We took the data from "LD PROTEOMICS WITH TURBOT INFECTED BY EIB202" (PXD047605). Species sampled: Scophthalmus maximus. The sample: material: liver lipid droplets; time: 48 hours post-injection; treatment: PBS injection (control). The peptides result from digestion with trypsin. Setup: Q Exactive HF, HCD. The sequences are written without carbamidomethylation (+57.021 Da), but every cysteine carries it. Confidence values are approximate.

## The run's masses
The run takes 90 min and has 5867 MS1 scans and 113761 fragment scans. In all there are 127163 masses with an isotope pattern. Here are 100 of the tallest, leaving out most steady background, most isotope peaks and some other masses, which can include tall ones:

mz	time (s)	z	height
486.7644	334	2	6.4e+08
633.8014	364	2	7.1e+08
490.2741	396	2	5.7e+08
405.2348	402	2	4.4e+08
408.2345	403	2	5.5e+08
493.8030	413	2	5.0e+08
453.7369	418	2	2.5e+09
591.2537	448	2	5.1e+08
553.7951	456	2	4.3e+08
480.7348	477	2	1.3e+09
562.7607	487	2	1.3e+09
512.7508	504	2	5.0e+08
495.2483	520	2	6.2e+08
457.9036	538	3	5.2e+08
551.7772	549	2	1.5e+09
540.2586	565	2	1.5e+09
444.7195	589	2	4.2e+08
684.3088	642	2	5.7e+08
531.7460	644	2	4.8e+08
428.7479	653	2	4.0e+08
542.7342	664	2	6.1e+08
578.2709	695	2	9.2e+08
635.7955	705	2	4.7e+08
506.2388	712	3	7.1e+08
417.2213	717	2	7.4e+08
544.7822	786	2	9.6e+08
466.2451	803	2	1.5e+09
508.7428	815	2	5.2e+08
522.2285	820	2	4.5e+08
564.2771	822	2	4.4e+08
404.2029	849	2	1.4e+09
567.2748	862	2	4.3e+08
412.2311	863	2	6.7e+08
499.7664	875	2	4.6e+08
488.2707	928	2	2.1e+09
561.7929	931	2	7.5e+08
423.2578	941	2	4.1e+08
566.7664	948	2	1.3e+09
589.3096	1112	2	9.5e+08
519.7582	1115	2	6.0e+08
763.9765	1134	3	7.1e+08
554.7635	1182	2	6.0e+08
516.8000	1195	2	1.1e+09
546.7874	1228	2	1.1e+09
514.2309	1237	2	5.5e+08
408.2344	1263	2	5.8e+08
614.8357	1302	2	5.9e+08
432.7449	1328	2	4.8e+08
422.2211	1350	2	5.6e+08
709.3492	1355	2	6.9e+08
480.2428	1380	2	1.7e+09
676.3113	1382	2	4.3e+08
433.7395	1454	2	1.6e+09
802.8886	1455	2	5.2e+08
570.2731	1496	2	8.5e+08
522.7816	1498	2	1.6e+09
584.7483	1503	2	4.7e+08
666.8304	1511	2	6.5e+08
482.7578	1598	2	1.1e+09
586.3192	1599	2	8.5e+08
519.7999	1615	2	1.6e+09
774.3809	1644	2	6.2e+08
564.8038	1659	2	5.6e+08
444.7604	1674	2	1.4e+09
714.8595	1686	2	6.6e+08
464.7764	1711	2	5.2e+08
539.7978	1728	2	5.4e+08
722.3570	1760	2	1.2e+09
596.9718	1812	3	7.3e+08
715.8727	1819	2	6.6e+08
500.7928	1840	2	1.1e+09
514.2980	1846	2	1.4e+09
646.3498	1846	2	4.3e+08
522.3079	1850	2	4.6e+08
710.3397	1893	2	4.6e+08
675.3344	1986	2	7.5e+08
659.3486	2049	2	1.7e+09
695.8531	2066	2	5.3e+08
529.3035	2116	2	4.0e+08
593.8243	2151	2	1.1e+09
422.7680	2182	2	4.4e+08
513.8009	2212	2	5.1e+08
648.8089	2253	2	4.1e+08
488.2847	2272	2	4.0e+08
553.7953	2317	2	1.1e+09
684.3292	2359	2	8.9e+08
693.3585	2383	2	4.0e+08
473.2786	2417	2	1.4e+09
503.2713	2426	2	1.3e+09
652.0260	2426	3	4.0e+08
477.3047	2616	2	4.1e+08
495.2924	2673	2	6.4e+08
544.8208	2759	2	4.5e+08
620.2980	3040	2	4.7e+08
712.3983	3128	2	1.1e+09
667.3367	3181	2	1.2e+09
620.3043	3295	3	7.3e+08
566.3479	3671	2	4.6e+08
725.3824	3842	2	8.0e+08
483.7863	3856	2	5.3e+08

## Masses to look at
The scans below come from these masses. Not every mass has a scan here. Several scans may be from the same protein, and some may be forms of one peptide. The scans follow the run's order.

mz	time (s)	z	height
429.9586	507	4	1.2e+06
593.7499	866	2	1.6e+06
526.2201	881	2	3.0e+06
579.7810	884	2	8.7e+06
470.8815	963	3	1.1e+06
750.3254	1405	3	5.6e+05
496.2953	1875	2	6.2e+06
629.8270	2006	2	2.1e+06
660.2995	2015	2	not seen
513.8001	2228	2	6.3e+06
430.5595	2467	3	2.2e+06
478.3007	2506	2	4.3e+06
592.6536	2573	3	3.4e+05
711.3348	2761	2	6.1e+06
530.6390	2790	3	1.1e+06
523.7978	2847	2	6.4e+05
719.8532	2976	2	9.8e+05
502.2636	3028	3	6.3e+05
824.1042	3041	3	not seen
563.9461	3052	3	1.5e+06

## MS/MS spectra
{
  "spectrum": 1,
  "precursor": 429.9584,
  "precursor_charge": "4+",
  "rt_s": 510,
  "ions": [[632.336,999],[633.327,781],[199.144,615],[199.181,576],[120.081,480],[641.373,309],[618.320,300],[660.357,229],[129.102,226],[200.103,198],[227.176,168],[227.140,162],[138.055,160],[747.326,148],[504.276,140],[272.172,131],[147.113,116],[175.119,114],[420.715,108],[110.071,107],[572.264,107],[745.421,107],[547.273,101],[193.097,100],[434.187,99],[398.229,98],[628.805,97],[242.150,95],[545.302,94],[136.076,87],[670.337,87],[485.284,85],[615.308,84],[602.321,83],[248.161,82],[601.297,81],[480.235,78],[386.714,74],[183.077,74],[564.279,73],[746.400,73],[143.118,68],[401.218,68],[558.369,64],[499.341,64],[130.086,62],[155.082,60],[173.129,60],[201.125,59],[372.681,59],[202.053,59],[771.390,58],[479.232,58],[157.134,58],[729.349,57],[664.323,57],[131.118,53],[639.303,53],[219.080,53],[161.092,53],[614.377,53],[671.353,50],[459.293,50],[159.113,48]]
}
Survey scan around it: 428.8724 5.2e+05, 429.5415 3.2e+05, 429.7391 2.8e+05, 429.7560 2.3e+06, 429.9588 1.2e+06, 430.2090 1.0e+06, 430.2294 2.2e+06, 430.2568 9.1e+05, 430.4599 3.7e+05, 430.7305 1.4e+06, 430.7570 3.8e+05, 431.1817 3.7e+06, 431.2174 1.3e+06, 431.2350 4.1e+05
Peptide matches:
  FNQALADHSMSDKPR (prob. 0.90)
Protein: SRP receptor subunit alpha (srpra, A0A8D3CAH4)
Peak annotations: Imm-F (120.081) | y2 (272.172) | y1 (175.119) | Imm-H (110.071) | y10++ (572.264) | y11++ (628.805) | y5 (602.321) | y8++ (479.232) | y12++ (664.323)

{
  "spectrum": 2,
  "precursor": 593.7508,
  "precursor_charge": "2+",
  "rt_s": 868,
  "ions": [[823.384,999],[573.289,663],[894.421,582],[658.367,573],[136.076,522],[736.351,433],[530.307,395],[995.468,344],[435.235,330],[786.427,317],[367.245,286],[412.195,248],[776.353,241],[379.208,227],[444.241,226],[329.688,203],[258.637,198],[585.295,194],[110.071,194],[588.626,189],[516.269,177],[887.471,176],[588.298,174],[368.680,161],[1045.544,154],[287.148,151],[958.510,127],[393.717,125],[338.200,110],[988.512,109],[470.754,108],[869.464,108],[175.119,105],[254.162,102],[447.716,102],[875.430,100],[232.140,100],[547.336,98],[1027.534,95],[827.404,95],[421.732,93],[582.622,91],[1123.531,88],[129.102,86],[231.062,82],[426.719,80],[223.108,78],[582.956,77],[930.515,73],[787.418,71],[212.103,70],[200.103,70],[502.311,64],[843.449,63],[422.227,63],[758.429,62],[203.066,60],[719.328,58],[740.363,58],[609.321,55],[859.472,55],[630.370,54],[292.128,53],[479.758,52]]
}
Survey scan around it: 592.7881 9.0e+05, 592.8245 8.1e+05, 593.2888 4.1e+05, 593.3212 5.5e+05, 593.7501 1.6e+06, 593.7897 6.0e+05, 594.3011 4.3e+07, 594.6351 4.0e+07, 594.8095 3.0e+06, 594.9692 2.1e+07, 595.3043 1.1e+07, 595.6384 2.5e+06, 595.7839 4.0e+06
Peptide matches:
  DDESMYVEAK (prob. 0.90)
Protein: Arp2/3 complex 34 kDa subunit (arpc2, A0A8D3CQY3)
Peak annotations: Imm-Y (136.076) | y7 (827.404) | y1-H2O (129.102) | b2 (231.062) | a2 (203.066) | y6 (740.363) | y5 (609.321)
Another precursor seems to contribute: RPIYQQTASYGHFGR, charge 3, m/z 594.30; its peaks: y1 (175.119) | y2 (232.140) | b2 (254.162) | b3 (367.245) | y3 (379.208) | y4 (516.269) | b4 (530.307) | y5 (573.289) | b5 (658.367) | y6 (736.351) | b6 (786.427) | y7 (823.384) | b7 (887.471) | y8 (894.421) | b8 (958.510) | y9 (995.468) | b9 (1045.544) | y10 (1123.531)

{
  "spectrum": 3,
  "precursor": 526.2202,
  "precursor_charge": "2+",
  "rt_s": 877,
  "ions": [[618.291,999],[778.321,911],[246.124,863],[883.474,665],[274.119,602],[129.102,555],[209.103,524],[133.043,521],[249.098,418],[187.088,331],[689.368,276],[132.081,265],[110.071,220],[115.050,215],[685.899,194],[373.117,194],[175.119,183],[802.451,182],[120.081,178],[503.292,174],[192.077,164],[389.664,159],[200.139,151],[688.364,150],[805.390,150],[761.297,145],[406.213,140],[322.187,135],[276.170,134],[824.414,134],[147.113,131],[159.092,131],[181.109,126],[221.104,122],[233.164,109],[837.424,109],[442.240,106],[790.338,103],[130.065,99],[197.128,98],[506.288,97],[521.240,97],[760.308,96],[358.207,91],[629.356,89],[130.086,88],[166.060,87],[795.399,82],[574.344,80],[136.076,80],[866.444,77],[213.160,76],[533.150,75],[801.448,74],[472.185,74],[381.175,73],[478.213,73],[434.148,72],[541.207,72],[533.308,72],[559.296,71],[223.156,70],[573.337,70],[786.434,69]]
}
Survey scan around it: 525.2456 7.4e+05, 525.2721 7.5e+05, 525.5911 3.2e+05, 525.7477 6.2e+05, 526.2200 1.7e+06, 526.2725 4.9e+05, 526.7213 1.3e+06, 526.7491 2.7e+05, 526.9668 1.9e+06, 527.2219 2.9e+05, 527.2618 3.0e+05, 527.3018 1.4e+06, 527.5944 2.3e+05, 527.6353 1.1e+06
Peptide matches:
  SWCPDCVK (prob. 0.99)
Protein: Thioredoxin domain-containing protein 17 (TXNDC17, A0A8D3DN28)
Peak annotations: y5 (618.291) | y6 (778.321) | a2 (246.124) | b2 (274.119) | y1-H2O (129.102) | Imm-C(cam) (133.043) | internal-CPD (373.117) | y6++ (389.664) | y6-NH3 (761.297) | y3 (406.213) | y1 (147.113) | Imm-W (159.092) | y4 (521.240) | y6-H2O (760.308) | y1-NH3 (130.086) | internal-CPDC (533.150) | internal-PDCV (472.185) | b3 (434.148)

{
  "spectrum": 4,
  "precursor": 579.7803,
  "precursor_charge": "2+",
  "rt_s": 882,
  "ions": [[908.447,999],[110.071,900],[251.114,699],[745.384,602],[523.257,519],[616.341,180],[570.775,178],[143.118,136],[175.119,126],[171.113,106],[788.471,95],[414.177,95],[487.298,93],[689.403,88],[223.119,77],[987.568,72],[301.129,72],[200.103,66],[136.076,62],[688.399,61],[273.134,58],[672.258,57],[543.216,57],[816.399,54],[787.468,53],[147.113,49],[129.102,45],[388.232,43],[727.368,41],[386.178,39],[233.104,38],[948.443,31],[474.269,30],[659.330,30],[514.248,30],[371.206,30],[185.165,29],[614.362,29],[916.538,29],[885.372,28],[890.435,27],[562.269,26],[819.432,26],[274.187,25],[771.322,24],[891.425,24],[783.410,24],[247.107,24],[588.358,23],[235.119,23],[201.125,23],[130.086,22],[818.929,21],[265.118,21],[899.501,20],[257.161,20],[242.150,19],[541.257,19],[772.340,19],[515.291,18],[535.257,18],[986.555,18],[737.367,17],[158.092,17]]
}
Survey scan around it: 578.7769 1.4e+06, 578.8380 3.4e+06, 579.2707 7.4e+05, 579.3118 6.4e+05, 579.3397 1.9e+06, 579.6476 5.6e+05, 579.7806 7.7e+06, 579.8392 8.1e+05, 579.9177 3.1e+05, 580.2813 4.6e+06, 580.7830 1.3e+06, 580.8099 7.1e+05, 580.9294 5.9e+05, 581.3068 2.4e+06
Peptide matches:
  [+42.0106]-AHYEEVNVR (prob. 0.99)
Protein: Thioredoxin domain-containing protein 17 (TXNDC17, A0A8D3DN28)
Peak annotations: y7 (908.447) | Imm-H (110.071) | b2 (251.114) | y6 (745.384) | y8++ (523.257) | y5 (616.341) | precursor-H2O++ (570.775) | y1 (175.119) | b3 (414.177) | y4 (487.298) | a2 (223.119) | internal-HY (301.129) | Imm-Y (136.076) | internal-HY-CO (273.134) | b5 (672.258) | b4 (543.216) | y3 (388.232) | y6-H2O (727.368) | a3 (386.178) | b2-H2O (233.104) | y8-H2O++ (514.248) | y3-NH3 (371.206) | b7 (885.372) | y7-H2O (890.435) | y2 (274.187) | y7-NH3 (891.425) | y2-NH3 (257.161) | y1-NH3 (158.092)
Another precursor seems to contribute: AVAQVTLAQQK, charge 2, m/z 578.84; its peaks: y1 (147.113) | b2 (171.113) | b3 (242.150) | y4 (474.269) | y6 (688.399) | y7 (787.468)

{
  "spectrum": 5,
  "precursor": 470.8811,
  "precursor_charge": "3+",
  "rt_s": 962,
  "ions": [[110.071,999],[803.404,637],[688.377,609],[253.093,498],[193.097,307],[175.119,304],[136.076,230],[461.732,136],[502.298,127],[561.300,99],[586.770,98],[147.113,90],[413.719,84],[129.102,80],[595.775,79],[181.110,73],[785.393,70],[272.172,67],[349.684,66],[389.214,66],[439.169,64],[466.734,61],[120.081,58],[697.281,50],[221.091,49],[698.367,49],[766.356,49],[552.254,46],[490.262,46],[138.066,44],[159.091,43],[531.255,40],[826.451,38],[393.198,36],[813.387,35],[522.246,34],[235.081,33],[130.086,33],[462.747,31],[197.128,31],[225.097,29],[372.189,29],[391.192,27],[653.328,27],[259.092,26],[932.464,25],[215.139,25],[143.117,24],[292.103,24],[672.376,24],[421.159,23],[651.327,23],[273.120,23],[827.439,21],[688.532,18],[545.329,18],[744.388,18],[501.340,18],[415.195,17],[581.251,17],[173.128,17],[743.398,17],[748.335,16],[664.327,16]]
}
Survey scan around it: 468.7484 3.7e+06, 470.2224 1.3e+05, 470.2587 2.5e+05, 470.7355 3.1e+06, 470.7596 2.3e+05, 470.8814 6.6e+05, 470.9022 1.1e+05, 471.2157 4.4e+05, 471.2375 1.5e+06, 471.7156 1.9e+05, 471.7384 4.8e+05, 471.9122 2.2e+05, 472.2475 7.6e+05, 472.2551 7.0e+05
Peptide matches:
  GYEEFSHAVSER (prob. 0.99)
Protein: Thioredoxin domain-containing protein 17 (TXNDC17, A0A8D3DN28)
Peak annotations: Imm-H (110.071) | a2 (193.097) | y1 (175.119) | Imm-Y (136.076) | y5 (561.300) | y10-H2O++ (586.770) | y10++ (595.775) | y7 (785.393) | y6++ (349.684) | y8++ (466.734) | Imm-F (120.081) | b2 (221.091) | y6 (698.367) | y4 (490.262) | y9++ (531.255) | y7++ (393.198) | y9-H2O++ (522.246) | internal-SH (225.097) | y3 (391.192) | internal-EE (259.092) | y8 (932.464)
Another precursor seems to contribute: HDWIVDR, charge 2, m/z 470.73; its peaks: b2 (253.093) | y3 (389.214) | y4 (502.298) | b4 (552.254) | b5 (651.327) | y5 (688.377) | b6 (766.356) | y6 (803.404)

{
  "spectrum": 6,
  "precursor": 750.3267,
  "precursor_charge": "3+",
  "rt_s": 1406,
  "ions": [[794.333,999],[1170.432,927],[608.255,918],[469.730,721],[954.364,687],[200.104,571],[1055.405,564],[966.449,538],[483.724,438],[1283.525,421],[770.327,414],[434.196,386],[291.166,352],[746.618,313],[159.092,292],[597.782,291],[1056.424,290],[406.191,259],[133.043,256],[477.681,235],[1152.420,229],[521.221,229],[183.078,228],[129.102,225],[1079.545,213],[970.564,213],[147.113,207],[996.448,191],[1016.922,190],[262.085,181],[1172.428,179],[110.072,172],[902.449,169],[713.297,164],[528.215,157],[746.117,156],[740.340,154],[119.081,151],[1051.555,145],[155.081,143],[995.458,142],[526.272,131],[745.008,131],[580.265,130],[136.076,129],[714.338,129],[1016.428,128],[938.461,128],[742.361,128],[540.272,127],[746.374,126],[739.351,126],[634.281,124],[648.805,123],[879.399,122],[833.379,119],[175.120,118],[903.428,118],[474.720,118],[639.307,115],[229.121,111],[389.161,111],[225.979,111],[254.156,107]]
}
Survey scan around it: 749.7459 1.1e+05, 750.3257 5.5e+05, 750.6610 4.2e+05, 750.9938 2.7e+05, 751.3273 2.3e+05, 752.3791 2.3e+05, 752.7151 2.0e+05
Peptide matches:
  AQQM[+15.9949]HTGPVLDTCWSDDGSK (prob. 0.99)
Protein: Rae1 protein homolog (RAE1, A0A8D3BU65)
Peak annotations: y7 (794.333) | y10 (1170.432) | y6 (608.255) | y8 (954.364) | b2 (200.104) | y9 (1055.405) | b9 (966.449) | b9++ (483.724) | y11 (1283.525) | b7 (770.327) | b8++ (434.196) | y3 (291.166) | Imm-W (159.092) | b11++ (597.782) | y4 (406.191) | Imm-C(cam) (133.043) | y8++ (477.681) | y10-H2O (1152.420) | y5 (521.221) | b2-NH3 (183.078) | y1-H2O (129.102) | b10 (1079.545) | y1 (147.113) | y18-NH3++ (1016.922) | internal-TC (262.085) | Imm-H (110.072) | b9-CH4SO (902.449) | b6 (713.297) | y9++ (528.215) | internal-GP (155.081) | y18-H2O++ (1016.428) | b10++ (540.272) | b9-H2O++ (474.720) | b12-H2O++ (639.307) | internal-LD (229.121) | y4-NH3 (389.161)

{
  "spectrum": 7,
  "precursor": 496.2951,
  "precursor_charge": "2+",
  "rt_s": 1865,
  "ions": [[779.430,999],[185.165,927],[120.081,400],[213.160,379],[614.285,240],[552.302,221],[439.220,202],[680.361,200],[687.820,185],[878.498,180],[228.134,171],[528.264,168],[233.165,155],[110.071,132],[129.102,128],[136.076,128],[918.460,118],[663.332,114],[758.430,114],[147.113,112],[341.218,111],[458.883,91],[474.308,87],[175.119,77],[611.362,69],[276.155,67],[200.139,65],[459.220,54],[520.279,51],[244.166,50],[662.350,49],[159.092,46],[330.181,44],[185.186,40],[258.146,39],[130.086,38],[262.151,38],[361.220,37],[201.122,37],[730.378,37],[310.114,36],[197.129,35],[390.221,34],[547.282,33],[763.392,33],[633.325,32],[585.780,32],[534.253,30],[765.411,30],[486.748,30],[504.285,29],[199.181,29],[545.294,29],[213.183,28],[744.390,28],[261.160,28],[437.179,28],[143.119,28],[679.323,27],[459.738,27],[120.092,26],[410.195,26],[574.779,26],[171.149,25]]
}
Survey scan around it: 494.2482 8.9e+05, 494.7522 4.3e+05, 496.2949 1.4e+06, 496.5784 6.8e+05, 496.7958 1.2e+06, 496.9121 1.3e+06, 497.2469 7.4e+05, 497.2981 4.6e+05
Peptide matches:
  LVVQLYEK (prob. 0.99)
Protein: SRP receptor subunit alpha (srpra, A0A8D3CAH4)
Peak annotations: y6 (779.430) | a2 (185.165) | b2 (213.160) | y4 (552.302) | y3 (439.220) | y5 (680.361) | y7 (878.498) | internal-VQ (228.134) | y1-H2O (129.102) | Imm-Y (136.076) | y5-NH3 (663.332) | y1 (147.113) | internal-VQL (341.218) | y2 (276.155) | internal-VQ-CO (200.139) | y5-H2O (662.350) | y2-H2O (258.146) | y1-NH3 (130.086) | y6++ (390.221) | internal-QLYE (534.253) | internal-VQLY (504.285)
Another precursor seems to contribute: LFGDHCFHLVSR, charge 3, m/z 496.58; its peaks: y1 (175.119) | b2 (261.160) | y2 (262.151) | y3 (361.220) | y5 (611.362) | y6 (758.430) | y7 (918.460)

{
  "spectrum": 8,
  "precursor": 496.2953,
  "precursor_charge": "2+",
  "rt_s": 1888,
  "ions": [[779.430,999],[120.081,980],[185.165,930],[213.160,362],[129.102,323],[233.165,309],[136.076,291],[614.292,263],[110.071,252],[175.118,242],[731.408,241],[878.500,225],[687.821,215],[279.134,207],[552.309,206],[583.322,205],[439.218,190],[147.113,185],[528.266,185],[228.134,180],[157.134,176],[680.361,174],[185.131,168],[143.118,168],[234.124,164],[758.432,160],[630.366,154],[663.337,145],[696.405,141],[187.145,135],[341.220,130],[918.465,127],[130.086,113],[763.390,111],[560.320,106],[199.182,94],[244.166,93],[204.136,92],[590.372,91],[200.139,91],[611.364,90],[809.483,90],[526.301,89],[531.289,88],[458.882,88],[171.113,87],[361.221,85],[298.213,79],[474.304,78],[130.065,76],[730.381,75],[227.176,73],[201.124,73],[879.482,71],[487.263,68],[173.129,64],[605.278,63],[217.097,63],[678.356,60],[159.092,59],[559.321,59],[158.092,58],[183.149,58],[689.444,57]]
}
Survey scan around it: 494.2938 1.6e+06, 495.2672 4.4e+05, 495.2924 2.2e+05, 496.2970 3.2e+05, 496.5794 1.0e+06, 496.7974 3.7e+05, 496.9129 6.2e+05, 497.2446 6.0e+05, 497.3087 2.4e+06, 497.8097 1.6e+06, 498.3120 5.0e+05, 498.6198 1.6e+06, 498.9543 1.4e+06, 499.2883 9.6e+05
Same precursor as scan 7 and at about the same time. Recurring here: scan 7's b2, y1, y3, y4, y5, y6 and y7.
Peptide matches:
  LVVQLYEK (prob. 0.99)
Protein: SRP receptor subunit alpha (srpra, A0A8D3CAH4)
Peak annotations: y6 (779.430) | a2 (185.165) | b2 (213.160) | y1-H2O (129.102) | Imm-Y (136.076) | y7 (878.500) | y4 (552.309) | y3 (439.218) | y1 (147.113) | y5 (680.361) | y5-NH3 (663.337) | internal-VQL (341.220) | y1-NH3 (130.086)
Another precursor seems to contribute: LFGDHCFHLVSR, charge 3, m/z 496.58; its peaks: y1 (175.118) | y3 (361.221) | y4 (474.304) | y5 (611.364) | y6 (758.432) | y7 (918.465)

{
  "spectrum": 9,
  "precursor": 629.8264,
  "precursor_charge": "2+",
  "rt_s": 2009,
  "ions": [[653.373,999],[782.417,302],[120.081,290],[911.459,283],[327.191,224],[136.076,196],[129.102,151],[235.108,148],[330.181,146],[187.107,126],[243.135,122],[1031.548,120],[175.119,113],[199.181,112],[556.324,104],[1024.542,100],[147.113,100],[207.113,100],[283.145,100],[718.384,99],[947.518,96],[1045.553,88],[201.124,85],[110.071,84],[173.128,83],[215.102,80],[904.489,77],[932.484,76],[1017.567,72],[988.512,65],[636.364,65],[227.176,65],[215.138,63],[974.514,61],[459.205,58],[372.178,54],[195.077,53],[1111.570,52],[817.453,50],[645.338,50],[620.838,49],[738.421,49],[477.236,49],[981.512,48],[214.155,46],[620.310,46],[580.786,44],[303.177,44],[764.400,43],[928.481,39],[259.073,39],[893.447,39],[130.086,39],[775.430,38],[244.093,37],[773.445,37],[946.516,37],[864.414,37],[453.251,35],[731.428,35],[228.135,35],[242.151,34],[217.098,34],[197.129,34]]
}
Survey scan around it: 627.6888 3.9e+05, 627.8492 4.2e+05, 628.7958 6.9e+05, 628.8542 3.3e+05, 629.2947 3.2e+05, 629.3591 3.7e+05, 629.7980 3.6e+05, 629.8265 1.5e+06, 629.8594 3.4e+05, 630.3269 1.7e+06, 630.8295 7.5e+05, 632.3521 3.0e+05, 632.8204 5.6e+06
Peptide matches:
  FSLEEPPGVQR (prob. 0.99)
Protein: 5'-3' exoribonuclease 1 (SMAX5B_021731, A0A2U9BKL6)
Peak annotations: y6 (653.373) | y7 (782.417) | Imm-F (120.081) | y8 (911.459) | y6++ (327.191) | b2 (235.108) | b3-H2O (330.181) | internal-LE (243.135) | y1 (175.119) | y5 (556.324) | y9 (1024.542) | a2 (207.113) | internal-SL (201.124) | internal-SL-CO (173.128) | internal-LE-CO (215.138) | internal-LEE (372.178) | y10 (1111.570) | b4 (477.236) | y2 (303.177) | y7-H2O (764.400) | y8-H2O (893.447) | internal-VQ (228.135) | b2-H2O (217.098)
Another precursor seems to contribute: QLLSVSASGLQR, charge 2, m/z 629.86; its peaks: b2 (242.151) | y7 (718.384) | y8 (817.453) | y9 (904.489) | y10 (1017.567)

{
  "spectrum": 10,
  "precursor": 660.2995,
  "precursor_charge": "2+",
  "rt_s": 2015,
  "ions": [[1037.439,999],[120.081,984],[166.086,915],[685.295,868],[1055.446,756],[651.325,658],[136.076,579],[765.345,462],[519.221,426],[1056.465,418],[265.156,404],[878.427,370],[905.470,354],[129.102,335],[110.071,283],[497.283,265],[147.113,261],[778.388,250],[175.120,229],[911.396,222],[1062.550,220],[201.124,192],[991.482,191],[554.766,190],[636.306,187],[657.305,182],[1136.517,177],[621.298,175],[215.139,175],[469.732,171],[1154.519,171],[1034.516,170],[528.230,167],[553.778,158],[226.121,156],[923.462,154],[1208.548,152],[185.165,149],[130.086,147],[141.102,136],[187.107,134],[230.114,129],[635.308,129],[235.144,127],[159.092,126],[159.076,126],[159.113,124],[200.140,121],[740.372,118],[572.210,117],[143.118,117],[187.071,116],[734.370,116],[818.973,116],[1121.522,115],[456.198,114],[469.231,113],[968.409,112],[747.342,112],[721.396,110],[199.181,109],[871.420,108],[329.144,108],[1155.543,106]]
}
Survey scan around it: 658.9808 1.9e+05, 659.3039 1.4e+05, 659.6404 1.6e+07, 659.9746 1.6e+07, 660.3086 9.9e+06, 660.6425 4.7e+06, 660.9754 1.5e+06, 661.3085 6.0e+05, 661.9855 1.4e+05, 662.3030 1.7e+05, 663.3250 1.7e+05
Peptide matches:
  GEM[+15.9949]THLPEGSVF (prob. 0.98)
Protein: Thioredoxin domain-containing protein 17 (TXNDC17, A0A8D3DN28)
Peak annotations: b10-H2O (1037.439) | Imm-F (120.081) | y1 (166.086) | b6 (685.295) | b10 (1055.446) | b10-H2O++ (519.221) | y2 (265.156) | Imm-H (110.071) | b8 (911.396) | a6 (657.305) | b11-H2O (1136.517) | b6-CH4SO (621.298) | b11 (1154.519) | b10++ (528.230) | internal-SV (187.107) | y6 (635.308) | a2 (159.076) | internal-SV-CO (159.113) | b5 (572.210) | b2 (187.071) | b8++ (456.198) | b9 (968.409)

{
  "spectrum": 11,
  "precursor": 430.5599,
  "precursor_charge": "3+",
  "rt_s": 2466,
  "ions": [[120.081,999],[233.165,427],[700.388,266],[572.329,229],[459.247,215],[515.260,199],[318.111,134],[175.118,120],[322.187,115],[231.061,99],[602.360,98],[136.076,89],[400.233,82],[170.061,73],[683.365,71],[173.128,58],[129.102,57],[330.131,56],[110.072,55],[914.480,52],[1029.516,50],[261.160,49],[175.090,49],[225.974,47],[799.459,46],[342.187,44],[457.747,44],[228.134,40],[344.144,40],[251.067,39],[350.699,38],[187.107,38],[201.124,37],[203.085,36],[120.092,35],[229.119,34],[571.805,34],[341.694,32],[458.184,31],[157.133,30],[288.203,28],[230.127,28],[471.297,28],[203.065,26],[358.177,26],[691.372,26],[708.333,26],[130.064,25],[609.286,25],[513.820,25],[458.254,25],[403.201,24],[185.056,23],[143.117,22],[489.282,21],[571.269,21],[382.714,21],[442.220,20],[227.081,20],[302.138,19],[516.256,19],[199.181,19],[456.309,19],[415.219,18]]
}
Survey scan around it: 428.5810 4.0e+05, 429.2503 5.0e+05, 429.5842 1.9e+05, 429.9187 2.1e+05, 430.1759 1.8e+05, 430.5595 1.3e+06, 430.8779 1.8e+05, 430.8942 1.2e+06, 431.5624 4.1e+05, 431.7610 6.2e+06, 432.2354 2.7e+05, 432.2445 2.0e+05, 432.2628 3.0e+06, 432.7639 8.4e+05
Peptide matches:
  FIDDVQLHFR (prob. 0.99)
Protein: SRP receptor subunit alpha (srpra, A0A8D3CAH4)
Peak annotations: Imm-F (120.081) | a2 (233.165) | y5 (700.388) | y4 (572.329) | y3 (459.247) | y8++ (515.260) | y1 (175.118) | y2 (322.187) | internal-DD (231.061) | y6++ (400.233) | y5-NH3 (683.365) | internal-DDV (330.131) | Imm-H (110.072) | y7 (914.480) | y8 (1029.516) | b2 (261.160) | y6 (799.459) | y5-NH3++ (342.187) | y7++ (457.747) | internal-VQ (228.134) | internal-IDD (344.144) | y5++ (350.699) | internal-ID-CO (201.124) | internal-ID (229.119) | y9++ (571.805) | y3++ (230.127) | internal-DD-CO (203.065) | b3-H2O (358.177) | y3-NH3 (442.220)

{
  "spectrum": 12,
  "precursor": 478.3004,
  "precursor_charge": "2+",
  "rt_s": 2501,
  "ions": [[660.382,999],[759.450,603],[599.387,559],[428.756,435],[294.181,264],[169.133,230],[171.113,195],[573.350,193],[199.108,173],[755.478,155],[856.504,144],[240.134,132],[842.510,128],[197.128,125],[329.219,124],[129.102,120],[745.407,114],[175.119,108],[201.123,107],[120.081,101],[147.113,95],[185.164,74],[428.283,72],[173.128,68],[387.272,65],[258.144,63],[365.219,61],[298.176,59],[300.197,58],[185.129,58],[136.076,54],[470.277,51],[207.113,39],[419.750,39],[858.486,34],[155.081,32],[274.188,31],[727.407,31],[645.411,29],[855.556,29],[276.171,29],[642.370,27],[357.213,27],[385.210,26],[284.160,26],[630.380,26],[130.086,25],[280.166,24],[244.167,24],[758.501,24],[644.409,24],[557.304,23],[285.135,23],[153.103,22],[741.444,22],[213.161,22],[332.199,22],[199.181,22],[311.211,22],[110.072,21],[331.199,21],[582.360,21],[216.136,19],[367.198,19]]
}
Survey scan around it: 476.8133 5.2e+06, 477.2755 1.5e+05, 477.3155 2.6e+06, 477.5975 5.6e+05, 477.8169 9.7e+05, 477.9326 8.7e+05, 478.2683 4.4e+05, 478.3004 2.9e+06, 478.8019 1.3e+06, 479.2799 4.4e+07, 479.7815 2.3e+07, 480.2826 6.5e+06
Peptide matches:
  LSGVPTLLR (prob. 0.99)
Protein: Thioredoxin domain-containing protein 17 (TXNDC17, A0A8D3DN28)
Peak annotations: y5 (599.387) | y7 (755.478) | b3-H2O (240.134) | y8 (842.510) | a4 (329.219) | y1 (175.119) | b2 (201.123) | a2 (173.128) | b3 (258.144) | y5++ (300.197) | b4 (357.213) | y5-NH3 (582.360)
Another precursor seems to contribute: TPVSWLVR, charge 2, m/z 479.28; its peaks: b2 (199.108) | y2 (274.188) | b3 (298.176) | b4 (385.210) | y3 (387.272) | y4 (573.350) | y5 (660.382) | y6 (759.450) | y7 (856.504)

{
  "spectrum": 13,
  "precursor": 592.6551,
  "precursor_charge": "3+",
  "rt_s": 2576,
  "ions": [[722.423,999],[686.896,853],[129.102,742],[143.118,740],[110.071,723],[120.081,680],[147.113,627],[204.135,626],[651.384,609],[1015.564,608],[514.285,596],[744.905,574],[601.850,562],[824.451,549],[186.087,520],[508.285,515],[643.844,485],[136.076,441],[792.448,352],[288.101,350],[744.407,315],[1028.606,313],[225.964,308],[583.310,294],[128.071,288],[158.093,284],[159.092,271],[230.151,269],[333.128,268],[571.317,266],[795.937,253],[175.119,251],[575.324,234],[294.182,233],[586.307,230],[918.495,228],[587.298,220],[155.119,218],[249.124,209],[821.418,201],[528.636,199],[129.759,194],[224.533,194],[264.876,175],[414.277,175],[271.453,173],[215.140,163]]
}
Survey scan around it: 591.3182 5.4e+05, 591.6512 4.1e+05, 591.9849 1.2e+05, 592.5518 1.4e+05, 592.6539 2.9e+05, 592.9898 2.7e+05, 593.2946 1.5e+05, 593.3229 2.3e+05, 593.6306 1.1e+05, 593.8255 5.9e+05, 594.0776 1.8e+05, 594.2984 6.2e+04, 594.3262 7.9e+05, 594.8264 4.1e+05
Peptide matches: no confident match

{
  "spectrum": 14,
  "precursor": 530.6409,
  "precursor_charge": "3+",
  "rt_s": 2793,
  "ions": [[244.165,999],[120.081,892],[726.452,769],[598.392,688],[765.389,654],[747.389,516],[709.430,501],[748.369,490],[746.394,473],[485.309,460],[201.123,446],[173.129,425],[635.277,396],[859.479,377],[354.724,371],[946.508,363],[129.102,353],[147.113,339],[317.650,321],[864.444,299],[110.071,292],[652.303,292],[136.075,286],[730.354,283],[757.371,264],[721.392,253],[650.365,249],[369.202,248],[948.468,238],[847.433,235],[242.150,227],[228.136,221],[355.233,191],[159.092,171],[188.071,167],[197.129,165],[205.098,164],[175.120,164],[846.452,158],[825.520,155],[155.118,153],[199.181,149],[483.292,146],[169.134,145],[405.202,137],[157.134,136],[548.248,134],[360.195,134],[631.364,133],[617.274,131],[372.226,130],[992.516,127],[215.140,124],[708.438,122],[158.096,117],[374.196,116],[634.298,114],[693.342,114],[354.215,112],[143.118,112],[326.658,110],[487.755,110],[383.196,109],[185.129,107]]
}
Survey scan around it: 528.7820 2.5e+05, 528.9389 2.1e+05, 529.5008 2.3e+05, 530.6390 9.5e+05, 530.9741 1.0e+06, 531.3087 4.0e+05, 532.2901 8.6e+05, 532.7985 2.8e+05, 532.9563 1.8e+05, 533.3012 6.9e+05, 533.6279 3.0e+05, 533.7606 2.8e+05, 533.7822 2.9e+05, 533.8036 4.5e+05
Peptide matches:
  QALHDSLVQILQPK (prob. 0.99)
Protein: SRP receptor subunit alpha (srpra, A0A8D3CAH4)
Peak annotations: y2 (244.165) | y6 (726.452) | y5 (598.392) | b7 (765.389) | y6-NH3 (709.430) | b7-NH3 (748.369) | y4 (485.309) | internal-SL (201.123) | internal-SL-CO (173.129) | b6-NH3 (635.277) | y1-H2O (129.102) | y1 (147.113) | b6-H2O++ (317.650) | Imm-H (110.071) | b6 (652.303) | b8-NH3 (847.433) | internal-QI (242.150) | internal-VQ (228.136) | internal-QIL (355.233) | b8-H2O (846.452) | y7 (825.520) | internal-QILQ (483.292) | internal-AL-CO (157.134) | b5-NH3 (548.248) | y3 (372.226) | b9 (992.516) | b7-H2O++ (374.196) | b6-H2O (634.298) | y3-H2O (354.215) | b6++ (326.658) | b9-H2O++ (487.755) | b7++ (383.196) | internal-AL (185.129)

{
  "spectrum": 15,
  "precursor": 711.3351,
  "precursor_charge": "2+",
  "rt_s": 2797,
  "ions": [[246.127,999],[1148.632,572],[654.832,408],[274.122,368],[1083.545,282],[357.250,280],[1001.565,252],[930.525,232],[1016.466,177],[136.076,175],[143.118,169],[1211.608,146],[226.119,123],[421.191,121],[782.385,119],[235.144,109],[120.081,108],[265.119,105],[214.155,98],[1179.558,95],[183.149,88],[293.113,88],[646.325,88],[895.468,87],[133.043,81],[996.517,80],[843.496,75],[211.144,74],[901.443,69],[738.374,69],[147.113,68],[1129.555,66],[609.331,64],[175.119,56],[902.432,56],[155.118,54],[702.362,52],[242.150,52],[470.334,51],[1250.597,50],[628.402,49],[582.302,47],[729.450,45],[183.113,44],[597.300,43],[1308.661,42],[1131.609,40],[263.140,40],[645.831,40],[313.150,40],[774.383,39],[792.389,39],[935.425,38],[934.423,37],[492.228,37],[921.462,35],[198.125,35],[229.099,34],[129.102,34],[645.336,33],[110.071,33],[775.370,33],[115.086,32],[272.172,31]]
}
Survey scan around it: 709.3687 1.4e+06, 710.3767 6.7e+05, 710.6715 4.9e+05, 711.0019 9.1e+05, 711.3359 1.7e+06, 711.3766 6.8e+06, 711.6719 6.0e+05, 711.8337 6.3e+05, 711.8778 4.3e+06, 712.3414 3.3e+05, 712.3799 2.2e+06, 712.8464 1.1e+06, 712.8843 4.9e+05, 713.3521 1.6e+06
Peptide matches:
  EYIDYEFSSLR (prob. 0.90)
Protein: 5'-3' exoribonuclease 1 (SMAX5B_021731, A0A2U9BKL6)
Peak annotations: y8 (1016.466) | Imm-Y (136.076) | Imm-F (120.081) | a2 (265.119) | b2 (293.113) | y7 (901.443) | y6 (738.374) | y9 (1129.555) | y5 (609.331) | y1 (175.119)

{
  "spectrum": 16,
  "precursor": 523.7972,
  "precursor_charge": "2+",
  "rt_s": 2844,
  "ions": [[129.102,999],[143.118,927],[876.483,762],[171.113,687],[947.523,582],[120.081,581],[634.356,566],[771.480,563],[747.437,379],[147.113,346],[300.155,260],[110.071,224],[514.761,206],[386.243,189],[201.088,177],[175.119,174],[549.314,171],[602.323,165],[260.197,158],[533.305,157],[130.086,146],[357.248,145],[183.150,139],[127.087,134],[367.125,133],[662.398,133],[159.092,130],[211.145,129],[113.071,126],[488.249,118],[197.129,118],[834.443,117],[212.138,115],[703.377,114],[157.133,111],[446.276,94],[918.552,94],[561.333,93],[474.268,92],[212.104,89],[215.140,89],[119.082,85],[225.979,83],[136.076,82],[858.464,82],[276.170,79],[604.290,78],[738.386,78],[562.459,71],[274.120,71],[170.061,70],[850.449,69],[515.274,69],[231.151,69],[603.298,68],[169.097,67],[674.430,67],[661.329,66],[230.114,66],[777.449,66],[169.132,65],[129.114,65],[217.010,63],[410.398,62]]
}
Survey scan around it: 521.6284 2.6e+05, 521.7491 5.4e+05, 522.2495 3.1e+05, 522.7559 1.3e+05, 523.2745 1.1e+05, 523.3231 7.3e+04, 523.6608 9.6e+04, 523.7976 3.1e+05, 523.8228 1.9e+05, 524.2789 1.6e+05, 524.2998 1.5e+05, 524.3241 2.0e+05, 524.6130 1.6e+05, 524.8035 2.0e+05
Peptide matches:
  VAEITSWLK (prob. 0.99)
Protein: 5'-3' exoribonuclease 1 (SMAX5B_021731, A0A2U9BKL6)
Peak annotations: y1-H2O (129.102) | a2 (143.118) | y7 (876.483) | b2 (171.113) | y8 (947.523) | y5 (634.356) | y6 (747.437) | y1 (147.113) | b3 (300.155) | internal-AE (201.088) | y2 (260.197) | y4 (533.305) | y1-NH3 (130.086) | Imm-W (159.092) | internal-ITSW (488.249) | internal-IT-H2O (197.129) | y3 (446.276) | y8++ (474.268) | internal-IT (215.140) | y7-H2O (858.464) | internal-SW (274.120)

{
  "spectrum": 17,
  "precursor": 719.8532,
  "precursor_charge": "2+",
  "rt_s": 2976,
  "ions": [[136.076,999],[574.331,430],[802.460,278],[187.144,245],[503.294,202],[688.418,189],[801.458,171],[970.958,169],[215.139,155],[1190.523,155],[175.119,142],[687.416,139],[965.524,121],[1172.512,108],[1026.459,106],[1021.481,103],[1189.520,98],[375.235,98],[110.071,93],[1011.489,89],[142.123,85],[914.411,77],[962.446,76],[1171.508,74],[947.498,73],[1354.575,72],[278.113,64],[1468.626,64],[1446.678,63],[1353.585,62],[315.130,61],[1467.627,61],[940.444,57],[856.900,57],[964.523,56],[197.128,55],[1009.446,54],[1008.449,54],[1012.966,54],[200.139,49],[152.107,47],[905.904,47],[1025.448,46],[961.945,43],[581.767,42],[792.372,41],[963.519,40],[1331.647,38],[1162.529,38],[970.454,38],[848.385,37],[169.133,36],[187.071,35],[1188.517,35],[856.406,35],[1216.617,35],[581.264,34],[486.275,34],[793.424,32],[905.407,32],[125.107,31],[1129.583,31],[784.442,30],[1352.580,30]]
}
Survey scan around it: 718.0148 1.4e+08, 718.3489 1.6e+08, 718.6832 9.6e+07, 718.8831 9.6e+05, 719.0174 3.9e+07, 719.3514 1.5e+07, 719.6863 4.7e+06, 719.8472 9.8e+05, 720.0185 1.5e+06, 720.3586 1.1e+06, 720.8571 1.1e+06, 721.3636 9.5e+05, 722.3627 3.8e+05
Peptide matches:
  DAAGIAM[+15.9949]EAIAYAR (prob. 0.90)
Protein: SRP receptor subunit alpha (srpra, A0A8D3CAH4)
Peak annotations: Imm-Y (136.076) | y1 (175.119) | y9 (1011.489) | y9-CH4SO (947.498) | b4 (315.130) | y8 (940.444) | b2 (187.071) | y7 (793.424)

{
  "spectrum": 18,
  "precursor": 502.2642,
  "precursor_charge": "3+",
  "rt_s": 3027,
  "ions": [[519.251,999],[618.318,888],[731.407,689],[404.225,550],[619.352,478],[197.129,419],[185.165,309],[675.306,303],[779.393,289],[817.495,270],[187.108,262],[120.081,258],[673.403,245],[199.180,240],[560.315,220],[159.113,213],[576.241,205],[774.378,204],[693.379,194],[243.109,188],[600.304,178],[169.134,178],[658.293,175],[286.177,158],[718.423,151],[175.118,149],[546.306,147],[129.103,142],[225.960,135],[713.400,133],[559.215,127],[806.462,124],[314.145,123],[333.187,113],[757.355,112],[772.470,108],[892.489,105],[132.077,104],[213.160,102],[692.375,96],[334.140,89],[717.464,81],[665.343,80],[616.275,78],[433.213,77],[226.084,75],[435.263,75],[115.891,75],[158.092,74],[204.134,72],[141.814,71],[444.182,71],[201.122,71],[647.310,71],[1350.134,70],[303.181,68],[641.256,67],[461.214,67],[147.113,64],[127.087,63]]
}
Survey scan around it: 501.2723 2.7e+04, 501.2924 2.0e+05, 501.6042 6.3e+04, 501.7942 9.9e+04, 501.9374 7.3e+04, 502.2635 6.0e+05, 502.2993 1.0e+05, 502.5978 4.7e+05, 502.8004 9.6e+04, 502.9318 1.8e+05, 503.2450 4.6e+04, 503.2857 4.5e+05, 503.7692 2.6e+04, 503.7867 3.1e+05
Peptide matches:
  NQAFDVVLVDTAGR (prob. 0.99)
Protein: SRP receptor subunit alpha (srpra, A0A8D3CAH4)
Peak annotations: y5 (519.251) | y6 (618.318) | y7 (731.407) | y4 (404.225) | internal-VL-CO (185.165) | b6 (675.306) | Imm-F (120.081) | b5 (576.241) | b7 (774.378) | b2 (243.109) | y6-H2O (600.304) | y1 (175.118) | y7-H2O (713.400) | b5-NH3 (559.215) | b3 (314.145) | b7-NH3 (757.355) | internal-VL (213.160) | internal-AFD (334.140) | b2-NH3 (226.084) | y1-NH3 (158.092) | b4-NH3 (444.182) | a6 (647.310) | y3 (303.181) | b4 (461.214)

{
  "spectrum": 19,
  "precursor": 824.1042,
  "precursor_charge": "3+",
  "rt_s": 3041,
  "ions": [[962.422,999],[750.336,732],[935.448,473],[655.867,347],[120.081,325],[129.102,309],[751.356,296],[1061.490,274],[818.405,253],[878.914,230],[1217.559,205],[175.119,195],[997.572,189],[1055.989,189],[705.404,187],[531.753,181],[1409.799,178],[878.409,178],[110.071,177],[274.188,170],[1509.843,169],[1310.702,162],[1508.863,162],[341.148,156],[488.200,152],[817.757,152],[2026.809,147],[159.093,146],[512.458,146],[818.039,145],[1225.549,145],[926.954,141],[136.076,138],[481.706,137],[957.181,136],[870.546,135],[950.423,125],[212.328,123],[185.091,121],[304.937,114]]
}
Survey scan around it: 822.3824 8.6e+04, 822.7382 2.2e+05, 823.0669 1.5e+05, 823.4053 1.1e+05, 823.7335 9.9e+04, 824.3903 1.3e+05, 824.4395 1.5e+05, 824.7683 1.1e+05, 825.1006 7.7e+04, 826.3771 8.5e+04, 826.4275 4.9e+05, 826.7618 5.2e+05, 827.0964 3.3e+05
Peptide matches:
  LLFRPLEQQQGVVPDPDAEYR (prob. 0.85)
Protein: 5'-3' exoribonuclease 1 (SMAX5B_021731, A0A2U9BKL6)
Peak annotations: y8 (962.422) | y6 (750.336) | b11++ (655.867) | Imm-F (120.081) | y9 (1061.490) | precursor-NH3+++ (818.405) | y11 (1217.559) | y1 (175.119) | b8 (997.572) | b12++ (705.404) | b12 (1409.799) | b11 (1310.702) | b13 (1508.863) | Imm-Y (136.076) | y8++ (481.706)

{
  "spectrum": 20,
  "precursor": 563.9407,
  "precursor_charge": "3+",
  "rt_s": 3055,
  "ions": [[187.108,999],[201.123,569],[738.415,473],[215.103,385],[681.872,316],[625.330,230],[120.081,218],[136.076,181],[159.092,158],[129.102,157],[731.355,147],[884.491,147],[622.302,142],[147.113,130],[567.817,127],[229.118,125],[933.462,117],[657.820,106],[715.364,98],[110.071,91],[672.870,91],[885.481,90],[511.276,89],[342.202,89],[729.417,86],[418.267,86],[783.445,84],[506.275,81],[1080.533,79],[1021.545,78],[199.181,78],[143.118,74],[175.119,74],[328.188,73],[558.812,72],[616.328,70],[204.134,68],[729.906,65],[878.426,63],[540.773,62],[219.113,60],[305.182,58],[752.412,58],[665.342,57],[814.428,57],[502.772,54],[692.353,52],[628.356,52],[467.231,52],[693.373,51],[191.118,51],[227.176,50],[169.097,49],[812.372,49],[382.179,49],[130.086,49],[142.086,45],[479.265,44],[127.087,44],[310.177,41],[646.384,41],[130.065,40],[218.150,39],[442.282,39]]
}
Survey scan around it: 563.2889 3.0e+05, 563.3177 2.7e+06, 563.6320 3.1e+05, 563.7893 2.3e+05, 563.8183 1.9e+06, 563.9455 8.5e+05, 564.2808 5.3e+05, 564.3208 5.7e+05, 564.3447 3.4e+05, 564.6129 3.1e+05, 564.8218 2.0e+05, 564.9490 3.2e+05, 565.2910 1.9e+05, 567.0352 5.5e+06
Peptide matches:
  DIFAYFSGDKDVQGK (prob. 0.99)
Protein: Thioredoxin domain-containing protein 17 (TXNDC17, A0A8D3DN28)
Peak annotations: y2-NH3 (187.108) | a2 (201.123) | Imm-F (120.081) | Imm-Y (136.076) | y1-H2O (129.102) | y13++ (731.355) | y11++ (622.302) | y1 (147.113) | b2 (229.118) | y9 (933.462) | y12++ (657.820) | y10 (1080.533) | y2 (204.134) | y10++ (540.773) | y9++ (467.231) | internal-FAY (382.179) | y1-NH3 (130.086)
Another precursor seems to contribute: DVLLDIHTHLDLSAK, charge 3, m/z 563.98; its peaks: b2 (215.103) | y2 (218.150) | y3 (305.182) | b3 (328.188) | y4 (418.267) | y9 (1021.545)

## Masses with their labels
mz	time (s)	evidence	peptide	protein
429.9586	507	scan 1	FNQALADHSMSDKPR	srpra
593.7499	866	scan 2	DDESMYVEAK	arpc2
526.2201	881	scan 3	SWCPDCVK	TXNDC17
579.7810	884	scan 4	[+42.0106]-AHYEEVNVR	TXNDC17
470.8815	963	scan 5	GYEEFSHAVSER	TXNDC17
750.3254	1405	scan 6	AQQM[+15.9949]HTGPVLDTCWSDDGSK	RAE1
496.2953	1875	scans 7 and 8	LVVQLYEK	srpra
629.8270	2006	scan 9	FSLEEPPGVQR	5'-3' exoribonuclease 1 (A0A2U9BKL6)
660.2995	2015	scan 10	GEM[+15.9949]THLPEGSVF	TXNDC17
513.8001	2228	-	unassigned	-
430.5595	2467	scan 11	FIDDVQLHFR	srpra
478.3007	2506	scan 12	LSGVPTLLR	TXNDC17
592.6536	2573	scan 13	unassigned	-
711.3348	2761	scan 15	EYIDYEFSSLR	5'-3' exoribonuclease 1 (A0A2U9BKL6)
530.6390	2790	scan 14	QALHDSLVQILQPK	srpra
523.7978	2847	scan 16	VAEITSWLK	5'-3' exoribonuclease 1 (A0A2U9BKL6)
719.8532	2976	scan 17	DAAGIAM[+15.9949]EAIAYAR	srpra
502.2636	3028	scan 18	NQAFDVVLVDTAGR	srpra
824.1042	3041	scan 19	LLFRPLEQQQGVVPDPDAEYR	5'-3' exoribonuclease 1 (A0A2U9BKL6)
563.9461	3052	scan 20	DIFAYFSGDKDVQGK	TXNDC17

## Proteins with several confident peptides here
- Scans 1, 7, 8, 11, 14, 17 and 18: 6 peptides of SRP receptor subunit alpha (srpra, A0A8D3CAH4). These scans cover residues 100-109, 426-439, 524-531, 536-563 and 605-619 of its 677 residues.
- Scans 3, 4, 5, 10, 12 and 20: 6 peptides of Thioredoxin domain-containing protein 17 (TXNDC17, A0A8D3DN28). These scans cover residues 40-60, 64-86, 93-104 and 128-136 of its 161 residues.
- Scans 9, 15, 16 and 19: 4 peptides of 5'-3' exoribonuclease 1 (SMAX5B_021731, A0A2U9BKL6). These scans cover residues 257-267, 736-746, 1027-1035 and 1084-1104 of its 1719 residues.